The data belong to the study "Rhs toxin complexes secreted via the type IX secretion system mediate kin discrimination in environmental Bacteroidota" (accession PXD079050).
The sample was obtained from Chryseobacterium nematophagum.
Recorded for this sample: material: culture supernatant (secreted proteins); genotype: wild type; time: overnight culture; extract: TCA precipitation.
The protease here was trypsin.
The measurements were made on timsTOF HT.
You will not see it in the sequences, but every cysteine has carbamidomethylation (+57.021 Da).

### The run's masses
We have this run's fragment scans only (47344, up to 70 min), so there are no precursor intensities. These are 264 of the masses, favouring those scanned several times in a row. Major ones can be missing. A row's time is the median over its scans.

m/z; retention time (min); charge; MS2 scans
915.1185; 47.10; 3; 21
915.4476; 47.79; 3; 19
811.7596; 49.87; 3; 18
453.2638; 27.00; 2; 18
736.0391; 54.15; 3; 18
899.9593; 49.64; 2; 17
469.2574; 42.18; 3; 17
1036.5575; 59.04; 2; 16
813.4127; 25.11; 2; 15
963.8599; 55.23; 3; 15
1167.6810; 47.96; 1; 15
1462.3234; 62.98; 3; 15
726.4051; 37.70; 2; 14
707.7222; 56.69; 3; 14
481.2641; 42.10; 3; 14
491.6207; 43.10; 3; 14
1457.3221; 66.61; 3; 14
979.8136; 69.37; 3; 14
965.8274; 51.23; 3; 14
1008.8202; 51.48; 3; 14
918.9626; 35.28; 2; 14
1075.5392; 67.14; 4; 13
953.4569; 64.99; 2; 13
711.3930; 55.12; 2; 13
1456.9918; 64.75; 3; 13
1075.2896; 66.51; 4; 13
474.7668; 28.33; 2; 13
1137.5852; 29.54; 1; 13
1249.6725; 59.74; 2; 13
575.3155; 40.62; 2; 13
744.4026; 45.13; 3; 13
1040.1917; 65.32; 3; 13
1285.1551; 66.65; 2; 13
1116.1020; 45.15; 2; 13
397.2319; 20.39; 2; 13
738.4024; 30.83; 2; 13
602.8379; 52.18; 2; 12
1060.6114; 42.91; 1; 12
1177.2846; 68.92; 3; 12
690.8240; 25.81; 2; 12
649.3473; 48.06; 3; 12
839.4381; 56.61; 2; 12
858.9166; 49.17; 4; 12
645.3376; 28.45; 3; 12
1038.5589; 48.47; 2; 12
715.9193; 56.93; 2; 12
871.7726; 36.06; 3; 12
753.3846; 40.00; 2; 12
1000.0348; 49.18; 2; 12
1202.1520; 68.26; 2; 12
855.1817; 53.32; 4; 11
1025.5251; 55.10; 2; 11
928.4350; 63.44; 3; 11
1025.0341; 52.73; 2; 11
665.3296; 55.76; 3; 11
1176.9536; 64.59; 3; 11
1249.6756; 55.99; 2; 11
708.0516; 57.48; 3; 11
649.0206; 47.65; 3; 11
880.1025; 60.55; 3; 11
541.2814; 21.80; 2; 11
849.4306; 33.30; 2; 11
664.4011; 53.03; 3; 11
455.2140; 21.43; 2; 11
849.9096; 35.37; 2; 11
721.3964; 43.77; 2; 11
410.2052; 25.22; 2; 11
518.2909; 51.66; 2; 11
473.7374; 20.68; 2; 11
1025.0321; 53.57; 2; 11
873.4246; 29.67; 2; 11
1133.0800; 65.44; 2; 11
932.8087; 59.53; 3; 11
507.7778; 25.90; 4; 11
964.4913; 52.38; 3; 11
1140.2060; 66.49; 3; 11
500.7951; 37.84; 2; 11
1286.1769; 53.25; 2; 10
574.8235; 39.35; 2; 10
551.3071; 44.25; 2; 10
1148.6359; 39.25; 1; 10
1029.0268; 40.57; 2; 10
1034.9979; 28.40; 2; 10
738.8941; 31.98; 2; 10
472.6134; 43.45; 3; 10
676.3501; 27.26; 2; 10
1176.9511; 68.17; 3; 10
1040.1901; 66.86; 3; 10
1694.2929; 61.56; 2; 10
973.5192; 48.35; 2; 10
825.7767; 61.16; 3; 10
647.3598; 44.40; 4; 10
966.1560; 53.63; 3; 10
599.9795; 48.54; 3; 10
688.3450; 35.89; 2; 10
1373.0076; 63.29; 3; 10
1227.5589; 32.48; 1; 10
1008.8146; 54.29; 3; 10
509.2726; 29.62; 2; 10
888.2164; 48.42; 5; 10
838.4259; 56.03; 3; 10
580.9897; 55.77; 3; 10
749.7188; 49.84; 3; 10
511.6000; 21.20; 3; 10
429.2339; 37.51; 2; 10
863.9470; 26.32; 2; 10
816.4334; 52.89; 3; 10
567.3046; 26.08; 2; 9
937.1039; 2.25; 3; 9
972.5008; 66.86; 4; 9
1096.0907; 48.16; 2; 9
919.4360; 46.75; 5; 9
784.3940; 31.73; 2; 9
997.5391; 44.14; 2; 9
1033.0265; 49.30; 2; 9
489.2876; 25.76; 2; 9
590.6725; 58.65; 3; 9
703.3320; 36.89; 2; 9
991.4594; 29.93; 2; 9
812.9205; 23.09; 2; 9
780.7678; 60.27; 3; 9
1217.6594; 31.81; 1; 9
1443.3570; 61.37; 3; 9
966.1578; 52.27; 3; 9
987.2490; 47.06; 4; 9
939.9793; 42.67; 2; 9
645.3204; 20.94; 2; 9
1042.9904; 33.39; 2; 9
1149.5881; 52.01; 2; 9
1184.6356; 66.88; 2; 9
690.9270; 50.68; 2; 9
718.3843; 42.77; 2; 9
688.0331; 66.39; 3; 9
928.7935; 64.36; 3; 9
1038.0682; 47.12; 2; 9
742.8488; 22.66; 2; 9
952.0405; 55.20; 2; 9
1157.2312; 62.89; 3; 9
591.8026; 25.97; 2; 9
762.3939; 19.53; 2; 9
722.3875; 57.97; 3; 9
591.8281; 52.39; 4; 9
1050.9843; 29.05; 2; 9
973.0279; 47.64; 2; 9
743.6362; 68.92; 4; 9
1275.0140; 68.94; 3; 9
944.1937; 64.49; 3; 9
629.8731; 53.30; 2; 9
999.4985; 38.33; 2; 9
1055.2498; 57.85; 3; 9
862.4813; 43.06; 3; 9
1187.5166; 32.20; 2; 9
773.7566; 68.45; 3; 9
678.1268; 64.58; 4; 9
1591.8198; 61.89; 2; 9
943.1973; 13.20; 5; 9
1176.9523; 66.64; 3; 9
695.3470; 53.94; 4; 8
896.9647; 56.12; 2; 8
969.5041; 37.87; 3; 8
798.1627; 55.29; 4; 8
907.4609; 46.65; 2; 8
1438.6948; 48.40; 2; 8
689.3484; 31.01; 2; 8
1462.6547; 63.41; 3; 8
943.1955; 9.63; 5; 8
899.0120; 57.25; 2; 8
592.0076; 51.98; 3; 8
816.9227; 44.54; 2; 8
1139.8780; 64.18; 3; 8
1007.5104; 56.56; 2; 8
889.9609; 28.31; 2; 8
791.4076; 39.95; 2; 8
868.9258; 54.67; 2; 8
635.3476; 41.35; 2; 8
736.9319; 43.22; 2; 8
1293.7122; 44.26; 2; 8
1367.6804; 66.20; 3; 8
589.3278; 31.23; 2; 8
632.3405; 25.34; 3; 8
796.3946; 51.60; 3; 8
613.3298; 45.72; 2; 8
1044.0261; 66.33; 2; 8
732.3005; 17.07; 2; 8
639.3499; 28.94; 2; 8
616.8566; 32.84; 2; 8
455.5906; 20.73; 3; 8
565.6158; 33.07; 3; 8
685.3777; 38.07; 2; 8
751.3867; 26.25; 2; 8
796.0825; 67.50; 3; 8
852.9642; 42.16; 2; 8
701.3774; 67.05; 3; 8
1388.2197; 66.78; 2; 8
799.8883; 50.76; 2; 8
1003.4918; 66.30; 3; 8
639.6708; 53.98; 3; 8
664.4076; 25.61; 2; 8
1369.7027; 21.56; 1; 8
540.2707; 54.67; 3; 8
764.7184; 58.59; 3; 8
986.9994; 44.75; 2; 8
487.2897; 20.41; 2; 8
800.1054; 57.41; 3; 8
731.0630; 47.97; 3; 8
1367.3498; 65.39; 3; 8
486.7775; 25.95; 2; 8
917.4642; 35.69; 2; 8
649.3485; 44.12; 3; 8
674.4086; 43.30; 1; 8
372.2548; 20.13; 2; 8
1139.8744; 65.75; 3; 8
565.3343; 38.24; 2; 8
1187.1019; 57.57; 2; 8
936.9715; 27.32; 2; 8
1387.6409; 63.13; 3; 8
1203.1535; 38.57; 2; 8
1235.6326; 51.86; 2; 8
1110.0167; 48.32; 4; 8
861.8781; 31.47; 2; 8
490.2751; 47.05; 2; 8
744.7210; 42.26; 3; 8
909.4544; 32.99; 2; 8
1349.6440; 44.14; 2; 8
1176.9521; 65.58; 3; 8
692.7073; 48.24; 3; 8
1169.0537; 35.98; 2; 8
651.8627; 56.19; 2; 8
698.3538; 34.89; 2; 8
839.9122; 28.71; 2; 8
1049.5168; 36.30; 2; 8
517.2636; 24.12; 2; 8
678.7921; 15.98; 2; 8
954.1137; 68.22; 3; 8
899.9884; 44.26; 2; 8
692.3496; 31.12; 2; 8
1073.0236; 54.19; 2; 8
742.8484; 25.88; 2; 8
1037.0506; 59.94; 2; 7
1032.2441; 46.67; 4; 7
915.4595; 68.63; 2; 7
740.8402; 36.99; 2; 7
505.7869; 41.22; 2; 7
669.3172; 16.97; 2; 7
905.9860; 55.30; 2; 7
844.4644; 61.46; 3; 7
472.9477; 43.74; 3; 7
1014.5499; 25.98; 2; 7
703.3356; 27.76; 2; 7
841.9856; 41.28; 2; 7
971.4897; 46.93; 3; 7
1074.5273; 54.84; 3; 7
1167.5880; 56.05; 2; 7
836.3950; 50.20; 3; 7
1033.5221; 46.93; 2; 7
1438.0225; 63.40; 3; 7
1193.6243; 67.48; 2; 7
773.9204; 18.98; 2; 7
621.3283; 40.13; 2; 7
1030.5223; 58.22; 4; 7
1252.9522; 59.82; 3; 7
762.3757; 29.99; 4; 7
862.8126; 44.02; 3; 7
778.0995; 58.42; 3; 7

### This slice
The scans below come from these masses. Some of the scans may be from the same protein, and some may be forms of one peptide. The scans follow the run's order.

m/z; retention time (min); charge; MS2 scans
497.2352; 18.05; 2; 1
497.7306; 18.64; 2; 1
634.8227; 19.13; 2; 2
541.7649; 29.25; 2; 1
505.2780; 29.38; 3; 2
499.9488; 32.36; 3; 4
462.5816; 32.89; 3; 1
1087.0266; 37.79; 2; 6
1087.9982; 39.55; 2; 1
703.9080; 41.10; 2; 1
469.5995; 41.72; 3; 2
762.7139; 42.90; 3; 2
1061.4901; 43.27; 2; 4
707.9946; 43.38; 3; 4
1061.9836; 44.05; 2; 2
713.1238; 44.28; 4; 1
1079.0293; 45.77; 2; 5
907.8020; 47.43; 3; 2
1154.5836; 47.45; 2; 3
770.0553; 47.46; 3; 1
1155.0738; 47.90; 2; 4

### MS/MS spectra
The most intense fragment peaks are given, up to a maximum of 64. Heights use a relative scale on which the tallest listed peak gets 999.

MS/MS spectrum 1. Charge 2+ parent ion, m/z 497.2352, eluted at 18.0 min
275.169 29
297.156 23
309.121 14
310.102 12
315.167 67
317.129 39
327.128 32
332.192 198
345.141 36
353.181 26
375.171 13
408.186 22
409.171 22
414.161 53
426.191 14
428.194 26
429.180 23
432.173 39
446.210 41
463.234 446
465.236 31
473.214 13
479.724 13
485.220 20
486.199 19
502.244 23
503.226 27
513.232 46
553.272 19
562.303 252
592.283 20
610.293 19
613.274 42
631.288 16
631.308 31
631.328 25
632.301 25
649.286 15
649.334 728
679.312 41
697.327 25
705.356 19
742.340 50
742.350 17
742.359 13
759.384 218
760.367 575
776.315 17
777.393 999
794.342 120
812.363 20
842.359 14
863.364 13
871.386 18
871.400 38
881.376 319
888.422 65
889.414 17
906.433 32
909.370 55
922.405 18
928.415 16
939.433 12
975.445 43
Top hit: SEQSVMGQK
Estimated confidence: very high
Runners-up: none in contention
From: Outer membrane lipoprotein carrier protein LolA (D1632_06185, A0A3M7LCP9)
Annotation: [(275.169, "y2"), (332.192, "y3"), (463.234, "y4"), (562.303, "y5"), (649.334, "y6"), (777.393, "y7"), (906.433, "y8"), (345.141, "b3"), (432.173, "b4"), (315.167, "y3-NH3"), (446.210, "y4-NH3"), (631.328, "y6-H2O"), (632.301, "y6-NH3"), (759.384, "y7-H2O"), (760.367, "y7-NH3"), (888.422, "y8-H2O"), (889.414, "y8-NH3"), (327.128, "b3-H2O"), (414.161, "b4-H2O"), (513.232, "b5-H2O"), (317.129, "MGQ internal"), (375.171, "SVMG internal")]

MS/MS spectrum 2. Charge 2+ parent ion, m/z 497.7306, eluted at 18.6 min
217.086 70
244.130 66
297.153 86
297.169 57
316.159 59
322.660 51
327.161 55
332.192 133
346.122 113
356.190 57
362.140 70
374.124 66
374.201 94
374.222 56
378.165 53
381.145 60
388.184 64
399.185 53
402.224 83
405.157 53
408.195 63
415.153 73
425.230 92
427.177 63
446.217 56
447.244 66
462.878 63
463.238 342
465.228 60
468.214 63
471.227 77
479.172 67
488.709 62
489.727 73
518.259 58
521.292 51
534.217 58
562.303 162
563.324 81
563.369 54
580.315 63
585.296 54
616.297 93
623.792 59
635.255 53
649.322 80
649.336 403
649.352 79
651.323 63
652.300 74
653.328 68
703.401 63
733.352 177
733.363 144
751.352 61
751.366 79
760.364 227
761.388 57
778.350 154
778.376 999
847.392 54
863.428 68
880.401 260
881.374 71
Relative to scan 1, the neutral mass is about 0.99 Da heavier. Recurring here: that scan's y3, y4, y5 and y6. Moved by the same mass: that scan's y7 to 778.376.
Top hit: SEQ[Deamidated]SVMGQK
Estimated confidence: very high
Runners-up: none in contention
From: Outer membrane lipoprotein carrier protein LolA (D1632_06185, A0A3M7LCP9)
Annotation: [(332.192, "y3"), (463.238, "y4"), (562.303, "y5"), (649.336, "y6"), (778.376, "y7"), (217.086, "b2"), (346.122, "b3"), (316.159, "y6-H2O++"), (760.364, "y7-H2O"), (415.153, "b4-H2O")]

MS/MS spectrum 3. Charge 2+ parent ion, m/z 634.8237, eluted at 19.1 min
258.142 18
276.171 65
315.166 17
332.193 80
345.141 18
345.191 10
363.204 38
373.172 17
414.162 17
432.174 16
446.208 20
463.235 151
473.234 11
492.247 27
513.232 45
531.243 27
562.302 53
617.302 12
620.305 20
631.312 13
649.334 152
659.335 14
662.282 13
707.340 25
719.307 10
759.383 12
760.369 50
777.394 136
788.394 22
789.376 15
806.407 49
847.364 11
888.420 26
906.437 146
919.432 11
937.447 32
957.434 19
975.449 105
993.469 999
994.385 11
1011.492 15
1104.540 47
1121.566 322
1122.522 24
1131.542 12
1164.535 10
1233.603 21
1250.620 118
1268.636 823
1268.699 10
Compared with scan 1, this peptide measures about 275.18 Da heavier. Recurring here: scan 1's y3, y4, y5, y6, y7 and y8. Moved by the same mass: that scan's b3 to 620.305 (b5 here), b4 to 707.340 (b6 here).
Top hit: FKSEQSVMGQK
Estimated confidence: very high
Runners-up: none in contention
From: Outer membrane lipoprotein carrier protein LolA (D1632_06185, A0A3M7LCP9)
Annotation: [(332.193, "y3"), (463.235, "y4"), (562.302, "y5"), (649.334, "y6"), (777.394, "y7"), (906.437, "y8"), (993.469, "y9"), (1121.566, "y10"), (276.171, "b2"), (363.204, "b3"), (492.247, "b4"), (620.305, "b5"), (707.340, "b6"), (806.407, "b7"), (937.447, "b8"), (1122.522, "b10"), (258.142, "y2-NH3"), (315.166, "y3-NH3"), (446.208, "y4-NH3"), (759.383, "y7-H2O"), (760.369, "y7-NH3"), (888.420, "y8-H2O"), (1104.540, "y10-NH3"), (345.191, "b3-H2O"), (788.394, "b7-H2O"), (789.376, "b7-NH3"), (919.432, "b8-H2O"), (1268.636, "p"), (345.141, "SEQ internal"), (432.174, "SEQS internal"), (473.234, "KSEQ internal")]

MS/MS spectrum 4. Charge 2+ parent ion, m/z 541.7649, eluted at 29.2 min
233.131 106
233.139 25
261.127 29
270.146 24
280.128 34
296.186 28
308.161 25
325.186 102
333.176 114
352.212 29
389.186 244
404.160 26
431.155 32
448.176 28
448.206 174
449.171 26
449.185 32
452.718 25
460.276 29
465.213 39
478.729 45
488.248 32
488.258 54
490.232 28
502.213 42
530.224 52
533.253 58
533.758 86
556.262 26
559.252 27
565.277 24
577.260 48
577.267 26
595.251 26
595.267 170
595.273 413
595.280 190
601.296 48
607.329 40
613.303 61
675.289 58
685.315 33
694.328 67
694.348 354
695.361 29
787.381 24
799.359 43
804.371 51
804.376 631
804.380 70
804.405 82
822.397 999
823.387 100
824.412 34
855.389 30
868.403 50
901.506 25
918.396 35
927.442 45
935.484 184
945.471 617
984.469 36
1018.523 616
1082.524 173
Top hit: M[Oxidation]IQVFDGEK
Estimated confidence: very high
Runners-up: none in contention
From: Outer membrane lipoprotein carrier protein LolA (D1632_06185, A0A3M7LCP9)
Annotation: [(333.176, "y3"), (448.206, "y4"), (595.273, "y5"), (694.348, "y6"), (822.397, "y7"), (935.484, "y8"), (261.127, "b2"), (389.186, "b3"), (488.258, "b4"), (577.260, "y5-H2O"), (804.380, "y7-H2O"), (325.186, "b3-CH4SO"), (918.396, "b8-H2O"), (233.131, "a2"), (533.253, "p-NH3++"), (1082.524, "p"), (449.171, "FDGE internal"), (490.232, "QVFD internal")]

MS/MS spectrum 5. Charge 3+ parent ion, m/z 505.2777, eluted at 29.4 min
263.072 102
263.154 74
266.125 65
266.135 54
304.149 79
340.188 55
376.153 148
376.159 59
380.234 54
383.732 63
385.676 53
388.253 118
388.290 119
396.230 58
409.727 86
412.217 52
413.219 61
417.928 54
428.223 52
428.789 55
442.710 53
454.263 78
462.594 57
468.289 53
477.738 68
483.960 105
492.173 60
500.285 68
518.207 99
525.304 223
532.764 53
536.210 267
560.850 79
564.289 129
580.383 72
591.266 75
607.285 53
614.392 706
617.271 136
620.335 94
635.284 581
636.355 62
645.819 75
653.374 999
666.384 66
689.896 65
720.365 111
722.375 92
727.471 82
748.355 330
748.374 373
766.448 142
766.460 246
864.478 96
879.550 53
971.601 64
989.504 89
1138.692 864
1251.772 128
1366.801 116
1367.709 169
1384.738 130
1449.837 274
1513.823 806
Top hit: M[Oxidation]DIPADKIPELKK
Estimated confidence: very high
Runners-up: none in contention
From: Outer membrane lipoprotein carrier protein LolA (D1632_06185, A0A3M7LCP9)
Annotation: [(388.290, "y3"), (614.392, "y5"), (727.471, "y6"), (1138.692, "y10"), (380.234, "y10+++"), (1251.772, "y11"), (417.928, "y11+++"), (1366.801, "y12"), (263.072, "b2"), (376.153, "b3"), (1367.709, "b12"), (560.850, "y10-H2O++"), (385.676, "b7-NH3++"), (340.188, "IPE internal"), (525.304, "PADKI internal")]

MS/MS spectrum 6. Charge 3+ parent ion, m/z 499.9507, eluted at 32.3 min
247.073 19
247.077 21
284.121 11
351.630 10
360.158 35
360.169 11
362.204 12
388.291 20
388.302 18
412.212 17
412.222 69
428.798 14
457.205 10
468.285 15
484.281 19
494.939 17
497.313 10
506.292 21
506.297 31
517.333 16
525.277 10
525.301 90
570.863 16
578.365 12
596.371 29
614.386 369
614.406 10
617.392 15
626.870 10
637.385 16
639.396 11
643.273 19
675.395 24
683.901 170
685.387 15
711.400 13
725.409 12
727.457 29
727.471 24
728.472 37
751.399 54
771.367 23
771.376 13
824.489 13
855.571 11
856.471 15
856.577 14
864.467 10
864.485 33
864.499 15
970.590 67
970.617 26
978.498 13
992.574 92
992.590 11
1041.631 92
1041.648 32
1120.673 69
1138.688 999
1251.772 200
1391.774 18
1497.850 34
Compared with scan 5, the neutral mass is about 15.98 Da lighter. Shared peaks include scan 5's y3, y5, y6, y10 and y11.
Top hit: MDIPADKIPELKK
Estimated confidence: very high
Runners-up: none in contention
From: Outer membrane lipoprotein carrier protein LolA (D1632_06185, A0A3M7LCP9)
Annotation: [(388.291, "y3"), (517.333, "y4"), (614.386, "y5"), (727.471, "y6"), (855.571, "y7"), (970.590, "y8"), (1041.631, "y9"), (1138.688, "y10"), (1251.772, "y11"), (683.901, "y12++"), (247.073, "b2"), (360.158, "b3"), (457.205, "b4"), (643.273, "b6"), (771.367, "b7"), (596.371, "y5-H2O"), (1120.673, "y10-H2O"), (675.395, "y12-NH3++"), (525.301, "PADKI internal")]

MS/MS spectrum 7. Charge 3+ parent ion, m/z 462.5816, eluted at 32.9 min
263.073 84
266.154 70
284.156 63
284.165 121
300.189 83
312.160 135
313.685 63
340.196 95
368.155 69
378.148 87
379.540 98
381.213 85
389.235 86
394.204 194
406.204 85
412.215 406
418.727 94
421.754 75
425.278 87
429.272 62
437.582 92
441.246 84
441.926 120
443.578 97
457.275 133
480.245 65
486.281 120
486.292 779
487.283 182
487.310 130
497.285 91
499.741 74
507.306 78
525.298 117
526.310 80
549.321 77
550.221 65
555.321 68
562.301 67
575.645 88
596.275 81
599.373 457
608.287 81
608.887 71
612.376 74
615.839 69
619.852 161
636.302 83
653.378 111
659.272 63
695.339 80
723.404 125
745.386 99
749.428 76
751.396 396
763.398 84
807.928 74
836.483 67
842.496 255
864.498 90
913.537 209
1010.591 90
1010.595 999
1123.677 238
Against scan 5, the neutral mass is about 128.09 Da lighter. Shared peaks include scan 5's b2. Moved by the same mass: scan 5's y5 to 486.292 (y4 here), y6 to 599.373 (y5 here), y10 to 1010.591 (y9 here), y11 to 1123.677 (y10 here).
Top hit: M[Oxidation]DIPADKIPELK
Estimated confidence: very high
Runners-up: none in contention
From: Outer membrane lipoprotein carrier protein LolA (D1632_06185, A0A3M7LCP9)
Annotation: [(389.235, "y3"), (486.292, "y4"), (599.373, "y5"), (300.189, "y5++"), (842.496, "y7"), (421.754, "y7++"), (913.537, "y8"), (457.275, "y8++"), (1010.591, "y9"), (1123.677, "y10"), (619.852, "y11++"), (263.073, "b2"), (659.272, "b6"), (497.285, "y9-NH3++"), (480.245, "b5-CH4SO")]

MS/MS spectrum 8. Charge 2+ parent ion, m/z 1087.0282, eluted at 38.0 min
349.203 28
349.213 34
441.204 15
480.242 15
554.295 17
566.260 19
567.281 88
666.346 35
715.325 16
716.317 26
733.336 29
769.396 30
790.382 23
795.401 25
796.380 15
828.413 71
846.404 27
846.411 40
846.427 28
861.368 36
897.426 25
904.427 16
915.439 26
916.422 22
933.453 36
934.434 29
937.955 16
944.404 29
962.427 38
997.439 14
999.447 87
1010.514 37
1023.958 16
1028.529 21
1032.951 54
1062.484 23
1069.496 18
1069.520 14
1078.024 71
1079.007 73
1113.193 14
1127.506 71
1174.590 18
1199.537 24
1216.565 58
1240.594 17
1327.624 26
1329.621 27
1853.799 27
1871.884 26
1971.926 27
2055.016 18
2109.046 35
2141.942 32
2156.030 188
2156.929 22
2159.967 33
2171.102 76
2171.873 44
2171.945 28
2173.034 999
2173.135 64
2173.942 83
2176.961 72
Top hit: TTVTDNTLSLQGM[Oxidation]EVSMTTK
Estimated confidence: very high
Runners-up: none in contention
From: Outer membrane lipoprotein carrier protein LolA (D1632_06185, A0A3M7LCP9)
Annotation: [(349.203, "y3"), (480.242, "y4"), (567.281, "y5"), (666.346, "y6"), (795.401, "y7"), (999.447, "y9"), (1127.506, "y10"), (1240.594, "y11"), (1327.624, "y12"), (828.413, "y15++"), (1871.884, "y17"), (733.336, "b7"), (846.427, "b8"), (933.453, "b9"), (1174.590, "b11"), (715.325, "b7-H2O"), (716.317, "b7-NH3"), (915.439, "b9-H2O"), (916.422, "b9-NH3"), (1028.529, "b10-H2O"), (1078.024, "p-H2O++"), (2173.034, "p")]

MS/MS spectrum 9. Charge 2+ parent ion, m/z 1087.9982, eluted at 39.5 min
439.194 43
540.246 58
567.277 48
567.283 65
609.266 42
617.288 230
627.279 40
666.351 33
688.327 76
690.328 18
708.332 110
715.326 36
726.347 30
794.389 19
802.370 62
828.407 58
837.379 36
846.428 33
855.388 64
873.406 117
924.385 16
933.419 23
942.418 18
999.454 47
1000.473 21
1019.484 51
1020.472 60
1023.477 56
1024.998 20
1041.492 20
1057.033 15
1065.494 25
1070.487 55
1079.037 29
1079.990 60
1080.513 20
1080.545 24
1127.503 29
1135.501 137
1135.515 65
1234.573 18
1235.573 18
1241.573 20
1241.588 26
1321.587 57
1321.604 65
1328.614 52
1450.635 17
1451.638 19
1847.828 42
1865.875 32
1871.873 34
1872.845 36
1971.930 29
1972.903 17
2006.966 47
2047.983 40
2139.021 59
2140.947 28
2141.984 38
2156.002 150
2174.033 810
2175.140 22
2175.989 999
Top hit: TTVTDNTLSLQ[Deamidated]GM[Oxidation]EVSMTTK as its M+1 isotope
Estimated confidence: moderate
Runners-up: none in contention
From: Outer membrane lipoprotein carrier protein LolA (D1632_06185, A0A3M7LCP9), if the peptide is right
Annotation: [(567.283, "y5"), (666.351, "y6"), (942.418, "y8"), (999.454, "y9"), (1241.573, "y11"), (1328.614, "y12"), (1872.845, "y17"), (1971.930, "y18"), (846.428, "b8"), (715.326, "b7-H2O"), (828.407, "b8-H2O"), (2174.033, "p")]

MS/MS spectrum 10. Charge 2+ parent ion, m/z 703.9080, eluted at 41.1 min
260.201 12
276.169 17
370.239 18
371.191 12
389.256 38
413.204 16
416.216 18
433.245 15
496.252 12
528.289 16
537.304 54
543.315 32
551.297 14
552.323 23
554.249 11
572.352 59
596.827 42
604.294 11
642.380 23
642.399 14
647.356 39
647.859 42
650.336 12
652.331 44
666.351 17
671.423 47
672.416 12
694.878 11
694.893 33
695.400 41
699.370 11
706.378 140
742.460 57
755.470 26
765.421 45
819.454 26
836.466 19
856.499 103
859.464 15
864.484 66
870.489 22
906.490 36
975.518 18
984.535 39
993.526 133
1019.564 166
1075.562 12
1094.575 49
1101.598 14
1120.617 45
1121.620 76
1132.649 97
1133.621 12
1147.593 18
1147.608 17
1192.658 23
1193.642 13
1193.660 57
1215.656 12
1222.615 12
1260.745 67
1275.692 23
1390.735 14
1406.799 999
Top hit: LTAKEVIDNYLK
Estimated confidence: low
Runners-up: LTAKEVIDNYIK (low)
I/L variants: identical fragment masses.
From: Outer membrane lipoprotein carrier protein LolA (D1632_06185, A0A3M7LCP9)
Annotation for the first candidate: [(260.201, "y2"), (537.304, "y4"), (652.331, "y5"), (765.421, "y6"), (864.484, "y7"), (993.526, "y8"), (1121.620, "y9"), (1192.658, "y10"), (596.827, "y10++"), (647.356, "y11++"), (543.315, "b5"), (642.380, "b6"), (755.470, "b7"), (870.489, "b8"), (984.535, "b9"), (1147.593, "b10"), (975.518, "y8-H2O"), (1275.692, "y11-H2O"), (694.893, "p-H2O++"), (1406.799, "p"), (647.859, "y11++ 13C"), (695.400, "p-H2O++ 13C")]
Further peaks fit a co-eluting peptide: FKLYNAVGQLVR (2+, m/z 704.41): b2 276.169, b3 389.256, b4 552.323, y5 572.352, y6 671.423, y7 742.460, b7 836.466, y8 856.499, y9 1019.564, y10 1132.649, y11 1260.745

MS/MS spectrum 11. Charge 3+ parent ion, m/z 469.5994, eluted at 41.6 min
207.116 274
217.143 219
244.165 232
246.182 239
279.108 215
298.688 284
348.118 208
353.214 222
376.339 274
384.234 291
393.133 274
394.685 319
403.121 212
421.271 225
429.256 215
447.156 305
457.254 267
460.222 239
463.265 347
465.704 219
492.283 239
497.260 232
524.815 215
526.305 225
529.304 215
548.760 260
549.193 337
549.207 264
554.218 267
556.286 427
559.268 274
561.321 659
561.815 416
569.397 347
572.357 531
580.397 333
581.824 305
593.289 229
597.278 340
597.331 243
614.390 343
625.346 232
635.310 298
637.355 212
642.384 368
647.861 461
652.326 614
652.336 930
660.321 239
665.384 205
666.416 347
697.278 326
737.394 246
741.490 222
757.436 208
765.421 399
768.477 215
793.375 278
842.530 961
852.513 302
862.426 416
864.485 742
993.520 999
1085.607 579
Top hit: LTAKEVIDNYLK
Estimated confidence: low
Runners-up: LTAKEVIDNYIK (low)
I/L variants: identical fragment masses.
From: Outer membrane lipoprotein carrier protein LolA (D1632_06185, A0A3M7LCP9)
Annotation for the first candidate: [(652.326, "y5"), (765.421, "y6"), (864.485, "y7"), (993.520, "y8"), (497.260, "y8++"), (561.321, "y9++"), (642.384, "b6"), (635.310, "y5-NH3"), (625.346, "b6-NH3"), (614.390, "a6")]

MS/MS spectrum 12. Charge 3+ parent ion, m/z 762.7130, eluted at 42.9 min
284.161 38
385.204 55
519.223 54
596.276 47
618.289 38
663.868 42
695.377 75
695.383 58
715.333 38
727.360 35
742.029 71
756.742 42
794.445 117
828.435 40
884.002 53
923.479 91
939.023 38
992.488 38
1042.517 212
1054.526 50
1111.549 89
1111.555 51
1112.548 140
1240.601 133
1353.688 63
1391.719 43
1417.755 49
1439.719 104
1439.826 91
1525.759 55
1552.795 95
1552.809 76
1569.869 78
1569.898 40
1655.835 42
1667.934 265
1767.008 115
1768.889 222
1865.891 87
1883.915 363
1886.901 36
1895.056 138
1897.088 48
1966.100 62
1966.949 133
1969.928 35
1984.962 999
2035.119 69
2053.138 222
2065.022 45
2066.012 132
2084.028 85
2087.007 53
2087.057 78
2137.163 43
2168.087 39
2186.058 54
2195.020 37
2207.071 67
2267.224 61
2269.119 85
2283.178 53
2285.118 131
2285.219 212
Against scan 8, the neutral mass is about 113.08 Da heavier. Moved by the same mass: scan 8's y10 to 1240.601 (y11 here), y11 to 1353.688 (y12 here), y17 to 1984.962 (y18 here).
Top hit: TTVTDNTLSLQ[Deamidated]GMEVSMTTKK
Estimated confidence: high
Runners-up: TTVTDN[Deamidated]TLSLQGMEVSMTTKK (very low)
The peaks do not settle the modification site.
From: Outer membrane lipoprotein carrier protein LolA (D1632_06185, A0A3M7LCP9)
Annotation for the first candidate: [(695.377, "y6"), (794.445, "y7"), (923.479, "y8"), (1054.526, "y9"), (1111.549, "y10"), (1240.601, "y11"), (1353.688, "y12"), (1768.889, "y16"), (1883.915, "y17"), (1984.962, "y18"), (2084.028, "y19"), (1042.517, "y19++"), (1865.891, "y17-H2O"), (1966.949, "y18-H2O"), (2066.012, "y19-H2O"), (284.161, "b3-H2O"), (715.333, "b7-H2O")]

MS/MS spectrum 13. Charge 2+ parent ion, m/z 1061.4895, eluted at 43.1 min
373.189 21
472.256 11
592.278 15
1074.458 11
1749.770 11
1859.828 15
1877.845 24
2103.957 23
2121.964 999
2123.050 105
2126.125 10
Top hit: MIQVFDGEKGYFDQ[Deamidated]MGQK
Estimated confidence: low
Runners-up: MIQVFDGEKGYFDQMGQ[Deamidated]K (low)
The peaks do not settle the modification site.
From: Outer membrane lipoprotein carrier protein LolA (D1632_06185, A0A3M7LCP9)
Annotation for the first candidate: [(592.278, "y5"), (1074.458, "y9"), (1749.770, "y15"), (1877.845, "y16"), (373.189, "b3"), (472.256, "b4"), (1859.828, "y16-H2O"), (2121.964, "p")]

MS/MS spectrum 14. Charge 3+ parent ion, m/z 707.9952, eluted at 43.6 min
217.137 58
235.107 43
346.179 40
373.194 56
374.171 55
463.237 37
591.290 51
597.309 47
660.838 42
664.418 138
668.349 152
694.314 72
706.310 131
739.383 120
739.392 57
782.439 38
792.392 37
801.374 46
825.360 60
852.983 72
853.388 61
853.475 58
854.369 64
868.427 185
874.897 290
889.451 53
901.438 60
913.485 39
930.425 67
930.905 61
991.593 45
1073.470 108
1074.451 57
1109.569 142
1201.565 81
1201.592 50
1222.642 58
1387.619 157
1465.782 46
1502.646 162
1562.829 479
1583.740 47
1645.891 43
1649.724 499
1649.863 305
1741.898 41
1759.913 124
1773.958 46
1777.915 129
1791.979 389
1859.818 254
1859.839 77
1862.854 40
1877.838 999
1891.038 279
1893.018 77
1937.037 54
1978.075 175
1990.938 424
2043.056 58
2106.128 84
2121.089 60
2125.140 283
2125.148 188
Top hit: MIQVFDGEKGYFDQMGQK as its M+1 isotope
Estimated confidence: low
Runners-up: MIQ[Deamidated]VFDGEKGYFDQMGQK (very low)
Deamidation and a 13C precursor both add about 1 Da.
From: Outer membrane lipoprotein carrier protein LolA (D1632_06185, A0A3M7LCP9)
Annotation for the first candidate: [(463.237, "y4"), (591.290, "y5"), (706.310, "y6"), (853.388, "y7"), (1073.470, "y9"), (1201.565, "y10"), (1387.619, "y12"), (694.314, "y12++"), (1502.646, "y13"), (1649.724, "y14"), (825.360, "y14++"), (874.897, "y15++"), (373.194, "b3"), (1859.818, "y16-NH3"), (930.425, "y16-NH3++"), (217.137, "a2")]

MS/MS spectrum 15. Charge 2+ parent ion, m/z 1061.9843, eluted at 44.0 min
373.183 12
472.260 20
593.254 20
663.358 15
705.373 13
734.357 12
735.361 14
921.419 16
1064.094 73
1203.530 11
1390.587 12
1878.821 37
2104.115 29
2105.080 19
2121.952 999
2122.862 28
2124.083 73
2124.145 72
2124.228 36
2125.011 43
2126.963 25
Top hit: MIQVFDGEKGYFDQ[Deamidated]MGQ[Deamidated]K
Estimated confidence: high
Runners-up: none in contention
From: Outer membrane lipoprotein carrier protein LolA (D1632_06185, A0A3M7LCP9)
Annotation: [(593.254, "y5"), (1203.530, "y10"), (1878.821, "y16"), (373.183, "b3"), (472.260, "b4"), (734.357, "b6")]

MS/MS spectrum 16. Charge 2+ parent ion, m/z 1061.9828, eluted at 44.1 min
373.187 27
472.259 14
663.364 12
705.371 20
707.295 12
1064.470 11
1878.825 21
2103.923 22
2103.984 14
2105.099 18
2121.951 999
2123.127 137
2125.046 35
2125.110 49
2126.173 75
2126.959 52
Top hit: MIQVFDGEKGYFDQ[Deamidated]MGQK as its M+1 isotope
Estimated confidence: very low
Runners-up: MIQVFDGEKGYFDQMGQ[Deamidated]K as its M+1 isotope (very low); MIQVFDGEKGYFDQ[Deamidated]MGQ[Deamidated]K (very low)
Deamidation and a 13C precursor both add about 1 Da.
From: Outer membrane lipoprotein carrier protein LolA (D1632_06185, A0A3M7LCP9), if the peptide is right
Annotation for the first candidate: [(707.295, "y6"), (373.187, "b3"), (472.259, "b4"), (2121.951, "p")]

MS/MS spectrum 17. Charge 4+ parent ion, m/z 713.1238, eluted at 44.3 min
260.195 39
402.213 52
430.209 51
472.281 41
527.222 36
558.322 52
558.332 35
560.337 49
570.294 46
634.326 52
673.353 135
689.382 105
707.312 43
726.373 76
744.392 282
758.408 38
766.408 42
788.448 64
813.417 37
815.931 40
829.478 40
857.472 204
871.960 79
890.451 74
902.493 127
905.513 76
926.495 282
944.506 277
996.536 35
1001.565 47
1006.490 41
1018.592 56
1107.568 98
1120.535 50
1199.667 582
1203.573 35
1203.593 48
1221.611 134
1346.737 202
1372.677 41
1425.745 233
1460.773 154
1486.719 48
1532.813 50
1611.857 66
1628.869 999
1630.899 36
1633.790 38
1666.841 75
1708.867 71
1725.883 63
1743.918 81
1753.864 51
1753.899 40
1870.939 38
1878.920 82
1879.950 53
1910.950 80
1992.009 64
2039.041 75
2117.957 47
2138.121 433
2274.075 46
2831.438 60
Top hit: KSQTIDALSYNPANFPTVNVEKIDGK
Estimated confidence: very high
Runners-up: none in contention
From: Outer membrane lipoprotein carrier protein LolA (D1632_06185, A0A3M7LCP9)
Annotation: [(560.337, "y5"), (689.382, "y6"), (788.448, "y7"), (902.493, "y8"), (1001.565, "y9"), (1199.667, "y11"), (1346.737, "y12"), (1460.773, "y13"), (766.408, "y14++"), (1628.869, "y15"), (871.960, "y16++"), (726.373, "y20+++"), (558.322, "b5"), (673.353, "b6"), (744.392, "b7"), (857.472, "b8"), (944.506, "b9"), (1107.568, "b10"), (1221.611, "b11"), (1611.857, "y15-NH3"), (1725.883, "y16-NH3"), (926.495, "b9-H2O"), (1203.593, "b11-H2O"), (1372.677, "b13-NH3"), (1486.719, "b14-NH3"), (1633.790, "b15-NH3"), (829.478, "a8"), (430.209, "PANF internal")]

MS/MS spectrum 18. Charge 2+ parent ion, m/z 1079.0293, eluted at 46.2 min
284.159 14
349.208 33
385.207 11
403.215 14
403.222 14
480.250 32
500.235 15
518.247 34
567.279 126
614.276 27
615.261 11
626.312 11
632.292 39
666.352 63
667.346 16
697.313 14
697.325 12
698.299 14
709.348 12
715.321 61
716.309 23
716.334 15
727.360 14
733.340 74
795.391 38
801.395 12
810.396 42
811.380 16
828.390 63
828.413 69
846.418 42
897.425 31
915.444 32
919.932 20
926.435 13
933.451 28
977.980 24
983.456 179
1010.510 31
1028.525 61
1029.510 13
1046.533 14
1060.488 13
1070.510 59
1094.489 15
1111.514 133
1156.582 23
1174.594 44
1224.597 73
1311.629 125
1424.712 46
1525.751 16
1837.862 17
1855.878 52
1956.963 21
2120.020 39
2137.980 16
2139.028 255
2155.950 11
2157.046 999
Relative to scan 8, this peptide measures about 16.00 Da lighter. Recurring here: scan 8's b8, b9, b11, y3, y4, y5, y6 and y7. Moved by the same mass: that scan's y9 to 983.456, y10 to 1111.514, y11 to 1224.597, y12 to 1311.629, y17 to 1855.878.
Top hit: TTVTDNTLSLQGMEVSMTTK
Estimated confidence: very high
Runners-up: none in contention
From: Outer membrane lipoprotein carrier protein LolA (D1632_06185, A0A3M7LCP9)
Annotation: [(349.208, "y3"), (480.250, "y4"), (567.279, "y5"), (666.352, "y6"), (795.391, "y7"), (926.435, "y8"), (983.456, "y9"), (1111.514, "y10"), (1224.597, "y11"), (1311.629, "y12"), (1424.712, "y13"), (1525.751, "y14"), (1855.878, "y17"), (977.980, "y18++"), (403.222, "b4"), (518.247, "b5"), (632.292, "b6"), (733.340, "b7"), (846.418, "b8"), (933.451, "b9"), (1046.533, "b10"), (1174.594, "b11"), (1094.489, "y10-NH3"), (1837.862, "y17-H2O"), (919.932, "y17-NH3++"), (284.159, "b3-H2O"), (385.207, "b4-H2O"), (500.235, "b5-H2O"), (614.276, "b6-H2O"), (615.261, "b6-NH3"), (715.321, "b7-H2O"), (716.309, "b7-NH3"), (828.413, "b8-H2O"), (915.444, "b9-H2O"), (1028.525, "b10-H2O"), (1029.510, "b10-NH3"), (1156.582, "b11-H2O"), (1070.510, "p-NH3++"), (2157.046, "p")]

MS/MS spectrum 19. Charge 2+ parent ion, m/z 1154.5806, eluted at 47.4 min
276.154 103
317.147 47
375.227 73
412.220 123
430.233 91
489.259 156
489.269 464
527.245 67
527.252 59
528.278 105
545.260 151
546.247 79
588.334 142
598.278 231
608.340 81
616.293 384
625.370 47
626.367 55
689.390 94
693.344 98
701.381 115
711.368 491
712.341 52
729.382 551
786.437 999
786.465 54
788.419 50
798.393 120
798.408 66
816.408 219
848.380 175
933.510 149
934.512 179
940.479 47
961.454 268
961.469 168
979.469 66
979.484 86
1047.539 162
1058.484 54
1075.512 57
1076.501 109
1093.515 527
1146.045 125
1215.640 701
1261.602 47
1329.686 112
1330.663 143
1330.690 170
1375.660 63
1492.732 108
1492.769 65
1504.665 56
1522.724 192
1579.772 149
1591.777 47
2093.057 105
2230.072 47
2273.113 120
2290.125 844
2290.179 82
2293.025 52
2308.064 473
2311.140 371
Top hit: SQTIDALSYNPANFPTVNVEK
Estimated confidence: very high
Runners-up: none in contention
From: Outer membrane lipoprotein carrier protein LolA (D1632_06185, A0A3M7LCP9)
Annotation: [(276.154, "y2"), (375.227, "y3"), (489.269, "y4"), (588.334, "y5"), (689.390, "y6"), (786.437, "y7"), (933.510, "y8"), (1047.539, "y9"), (1215.640, "y11"), (1329.686, "y12"), (1492.732, "y13"), (1579.772, "y14"), (2093.057, "y19"), (317.147, "b3"), (430.233, "b4"), (545.260, "b5"), (616.293, "b6"), (729.382, "b7"), (816.408, "b8"), (979.469, "b9"), (1093.515, "b10"), (1261.602, "b12"), (1375.660, "b13"), (1522.724, "b14"), (412.220, "b4-H2O"), (527.245, "b5-H2O"), (598.278, "b6-H2O"), (711.368, "b7-H2O"), (712.341, "b7-NH3"), (798.393, "b8-H2O"), (961.469, "b9-H2O"), (1075.512, "b10-H2O"), (1076.501, "b10-NH3"), (701.381, "a7"), (788.419, "a8"), (1146.045, "p-NH3++"), (1330.690, "y12 13C")]

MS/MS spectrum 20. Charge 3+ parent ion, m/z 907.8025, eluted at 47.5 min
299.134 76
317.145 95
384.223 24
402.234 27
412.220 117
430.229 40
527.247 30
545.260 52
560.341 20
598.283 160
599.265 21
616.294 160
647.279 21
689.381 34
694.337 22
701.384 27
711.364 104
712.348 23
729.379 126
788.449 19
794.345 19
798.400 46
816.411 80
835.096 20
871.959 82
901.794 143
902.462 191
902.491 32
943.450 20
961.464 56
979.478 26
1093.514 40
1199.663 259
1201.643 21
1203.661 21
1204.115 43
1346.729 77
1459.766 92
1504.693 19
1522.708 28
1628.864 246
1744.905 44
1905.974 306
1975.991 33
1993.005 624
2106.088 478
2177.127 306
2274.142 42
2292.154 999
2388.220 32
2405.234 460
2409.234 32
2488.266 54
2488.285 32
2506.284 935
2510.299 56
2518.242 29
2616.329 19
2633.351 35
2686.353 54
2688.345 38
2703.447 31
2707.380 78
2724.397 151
Compared with scan 17, the neutral mass is about 128.08 Da lighter. The peaks in common include scan 17's y5, y6, y7, y8, y11, y12, y15 and y16++. Shifted by that mass: scan 17's b6 to 545.260 (b5 here), b8 to 729.379 (b7 here), b9 to 816.411 (b8 here), b10 to 979.478 (b9 here), b11 to 1093.514 (b10 here).
Top hit: SQTIDALSYNPANFPTVNVEKIDGK
Estimated confidence: very high
Runners-up: none in contention
From: Outer membrane lipoprotein carrier protein LolA (D1632_06185, A0A3M7LCP9)
Annotation: [(560.341, "y5"), (689.381, "y6"), (788.449, "y7"), (902.491, "y8"), (1199.663, "y11"), (1346.729, "y12"), (1628.864, "y15"), (871.959, "y16++"), (1905.974, "y17"), (1993.005, "y18"), (2106.088, "y19"), (2177.127, "y20"), (2292.154, "y21"), (2405.234, "y22"), (2506.284, "y23"), (317.145, "b3"), (430.229, "b4"), (545.260, "b5"), (616.294, "b6"), (729.379, "b7"), (816.411, "b8"), (979.478, "b9"), (1093.514, "b10"), (1522.708, "b14"), (2518.242, "b23"), (1975.991, "y18-NH3"), (2274.142, "y21-H2O"), (2388.220, "y22-NH3"), (2488.266, "y23-H2O"), (2616.329, "y24-H2O"), (299.134, "b3-H2O"), (412.220, "b4-H2O"), (527.247, "b5-H2O"), (598.283, "b6-H2O"), (599.265, "b6-NH3"), (711.364, "b7-H2O"), (712.348, "b7-NH3"), (798.400, "b8-H2O"), (961.464, "b9-H2O"), (402.234, "a4"), (701.384, "a7"), (901.794, "p-H2O+++")]

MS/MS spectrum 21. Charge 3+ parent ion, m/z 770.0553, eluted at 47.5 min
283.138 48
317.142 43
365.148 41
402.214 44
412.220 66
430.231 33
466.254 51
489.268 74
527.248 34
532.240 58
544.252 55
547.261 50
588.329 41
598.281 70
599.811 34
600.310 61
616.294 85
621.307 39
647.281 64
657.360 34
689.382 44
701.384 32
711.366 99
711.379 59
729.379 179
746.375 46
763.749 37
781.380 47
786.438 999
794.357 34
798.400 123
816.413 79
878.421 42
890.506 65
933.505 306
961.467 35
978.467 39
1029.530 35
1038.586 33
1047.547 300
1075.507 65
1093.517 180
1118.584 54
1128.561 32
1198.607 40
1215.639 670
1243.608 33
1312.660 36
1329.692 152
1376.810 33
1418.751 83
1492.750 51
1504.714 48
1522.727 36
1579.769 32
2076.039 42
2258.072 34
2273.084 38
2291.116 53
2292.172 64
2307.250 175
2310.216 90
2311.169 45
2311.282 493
Same neutral mass as scan 19, in a different charge state and at about the same time. The peaks in common include scan 19's y6, y7, y8, y9, y11, y12, y13 and y14.
Top hit: SQTIDALSYNPANFPTVNVEK
Estimated confidence: very high
Runners-up: none in contention
From: Outer membrane lipoprotein carrier protein LolA (D1632_06185, A0A3M7LCP9)
Annotation: [(489.268, "y4"), (588.329, "y5"), (689.382, "y6"), (786.438, "y7"), (933.505, "y8"), (1047.547, "y9"), (1118.584, "y10"), (1215.639, "y11"), (1329.692, "y12"), (1492.750, "y13"), (1579.769, "y14"), (317.142, "b3"), (430.231, "b4"), (616.294, "b6"), (729.379, "b7"), (816.413, "b8"), (1093.517, "b10"), (1522.727, "b14"), (1029.530, "y9-H2O"), (1198.607, "y11-NH3"), (599.811, "y11-NH3++"), (1312.660, "y12-NH3"), (781.380, "y14-H2O++"), (2076.039, "y19-NH3"), (412.220, "b4-H2O"), (527.248, "b5-H2O"), (598.281, "b6-H2O"), (711.366, "b7-H2O"), (798.400, "b8-H2O"), (961.467, "b9-H2O"), (1075.507, "b10-H2O"), (1243.608, "b12-H2O"), (1504.714, "b14-H2O"), (701.384, "a7"), (283.138, "NPA internal"), (365.148, "SYN internal")]

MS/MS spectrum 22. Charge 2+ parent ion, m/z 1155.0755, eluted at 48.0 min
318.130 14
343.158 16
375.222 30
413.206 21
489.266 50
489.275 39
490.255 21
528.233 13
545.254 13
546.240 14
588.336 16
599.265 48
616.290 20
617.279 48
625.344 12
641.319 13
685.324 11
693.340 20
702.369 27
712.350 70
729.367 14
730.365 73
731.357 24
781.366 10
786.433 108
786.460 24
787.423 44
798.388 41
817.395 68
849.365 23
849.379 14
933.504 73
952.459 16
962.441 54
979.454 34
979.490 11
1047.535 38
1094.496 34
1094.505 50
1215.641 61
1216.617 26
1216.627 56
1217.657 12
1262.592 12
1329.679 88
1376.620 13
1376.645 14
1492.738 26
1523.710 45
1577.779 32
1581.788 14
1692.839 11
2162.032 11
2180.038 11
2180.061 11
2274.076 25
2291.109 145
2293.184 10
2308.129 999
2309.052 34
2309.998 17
Against scan 19, the neutral mass is about 0.99 Da heavier. The peaks in common include scan 19's y4, y5, y7, y8, y9, y11, y12 and y13. Shifted by that mass: scan 19's b3 to 318.130, b5 to 546.240, b6 to 617.279, b7 to 730.365, b8 to 817.395.
Top hit: SQ[Deamidated]TIDALSYNPANFPTVNVEK
Estimated confidence: high
Runners-up: none in contention
From: Outer membrane lipoprotein carrier protein LolA (D1632_06185, A0A3M7LCP9)
Annotation: [(375.222, "y3"), (489.266, "y4"), (588.336, "y5"), (786.433, "y7"), (933.504, "y8"), (1047.535, "y9"), (1215.641, "y11"), (1329.679, "y12"), (1492.738, "y13"), (1692.839, "y15"), (318.130, "b3"), (546.240, "b5"), (617.279, "b6"), (730.365, "b7"), (817.395, "b8"), (1094.496, "b10"), (1262.592, "b12"), (1376.645, "b13"), (1523.710, "b14"), (413.206, "b4-H2O"), (528.233, "b5-H2O"), (599.265, "b6-H2O"), (712.350, "b7-H2O"), (962.441, "b9-H2O"), (702.369, "a7")]

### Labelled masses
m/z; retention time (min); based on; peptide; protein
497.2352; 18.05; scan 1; SEQSVMGQK; Outer membrane lipoprotein carrier protein LolA (A0A3M7LCP9)
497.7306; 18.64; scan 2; SEQ[Deamidated]SVMGQK; Outer membrane lipoprotein carrier protein LolA (A0A3M7LCP9)
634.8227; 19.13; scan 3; FKSEQSVMGQK; Outer membrane lipoprotein carrier protein LolA (A0A3M7LCP9)
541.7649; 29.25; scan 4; M[Oxidation]IQVFDGEK; Outer membrane lipoprotein carrier protein LolA (A0A3M7LCP9)
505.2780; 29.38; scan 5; M[Oxidation]DIPADKIPELKK; Outer membrane lipoprotein carrier protein LolA (A0A3M7LCP9)
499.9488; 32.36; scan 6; MDIPADKIPELKK; Outer membrane lipoprotein carrier protein LolA (A0A3M7LCP9)
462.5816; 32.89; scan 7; M[Oxidation]DIPADKIPELK; Outer membrane lipoprotein carrier protein LolA (A0A3M7LCP9)
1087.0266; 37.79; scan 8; TTVTDNTLSLQGM[Oxidation]EVSMTTK; Outer membrane lipoprotein carrier protein LolA (A0A3M7LCP9)
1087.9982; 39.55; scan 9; TTVTDNTLSLQ[Deamidated]GM[Oxidation]EVSMTTK as its M+1 isotope (uncertain); Outer membrane lipoprotein carrier protein LolA (A0A3M7LCP9), if the peptide is right
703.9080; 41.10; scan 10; LTAKEVIDNYLK (I or L uncertain); Outer membrane lipoprotein carrier protein LolA (A0A3M7LCP9)
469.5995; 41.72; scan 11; LTAKEVIDNYLK (I or L uncertain); Outer membrane lipoprotein carrier protein LolA (A0A3M7LCP9)
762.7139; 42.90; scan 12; TTVTDNTLSLQ[Deamidated]GMEVSMTTKK (site uncertain); Outer membrane lipoprotein carrier protein LolA (A0A3M7LCP9)
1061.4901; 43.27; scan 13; MIQVFDGEKGYFDQ[Deamidated]MGQK (site uncertain); Outer membrane lipoprotein carrier protein LolA (A0A3M7LCP9)
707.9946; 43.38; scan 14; MIQVFDGEKGYFDQMGQK as its M+1 isotope (uncertain); Outer membrane lipoprotein carrier protein LolA (A0A3M7LCP9)
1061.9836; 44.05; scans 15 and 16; MIQVFDGEKGYFDQ[Deamidated]MGQ[Deamidated]K; Outer membrane lipoprotein carrier protein LolA (A0A3M7LCP9)
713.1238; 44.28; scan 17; KSQTIDALSYNPANFPTVNVEKIDGK; Outer membrane lipoprotein carrier protein LolA (A0A3M7LCP9)
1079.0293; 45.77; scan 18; TTVTDNTLSLQGMEVSMTTK; Outer membrane lipoprotein carrier protein LolA (A0A3M7LCP9)
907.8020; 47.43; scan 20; SQTIDALSYNPANFPTVNVEKIDGK; Outer membrane lipoprotein carrier protein LolA (A0A3M7LCP9)
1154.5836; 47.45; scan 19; SQTIDALSYNPANFPTVNVEK; Outer membrane lipoprotein carrier protein LolA (A0A3M7LCP9)
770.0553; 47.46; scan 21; SQTIDALSYNPANFPTVNVEK; Outer membrane lipoprotein carrier protein LolA (A0A3M7LCP9)
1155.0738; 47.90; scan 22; SQ[Deamidated]TIDALSYNPANFPTVNVEK; Outer membrane lipoprotein carrier protein LolA (A0A3M7LCP9)

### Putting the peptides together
- Scans 1, 2, 3, 4, 5, 6, 7, 8, 10, 11, 12, 13, 14, 15, 17, 18, 19, 20, 21 and 22: 12 peptides of Outer membrane lipoprotein carrier protein LolA (D1632_06185, A0A3M7LCP9). These scans cover residues 36-47, 60-80 and 85-151 of its 227 residues. Scans 9 and 16 may belong here too.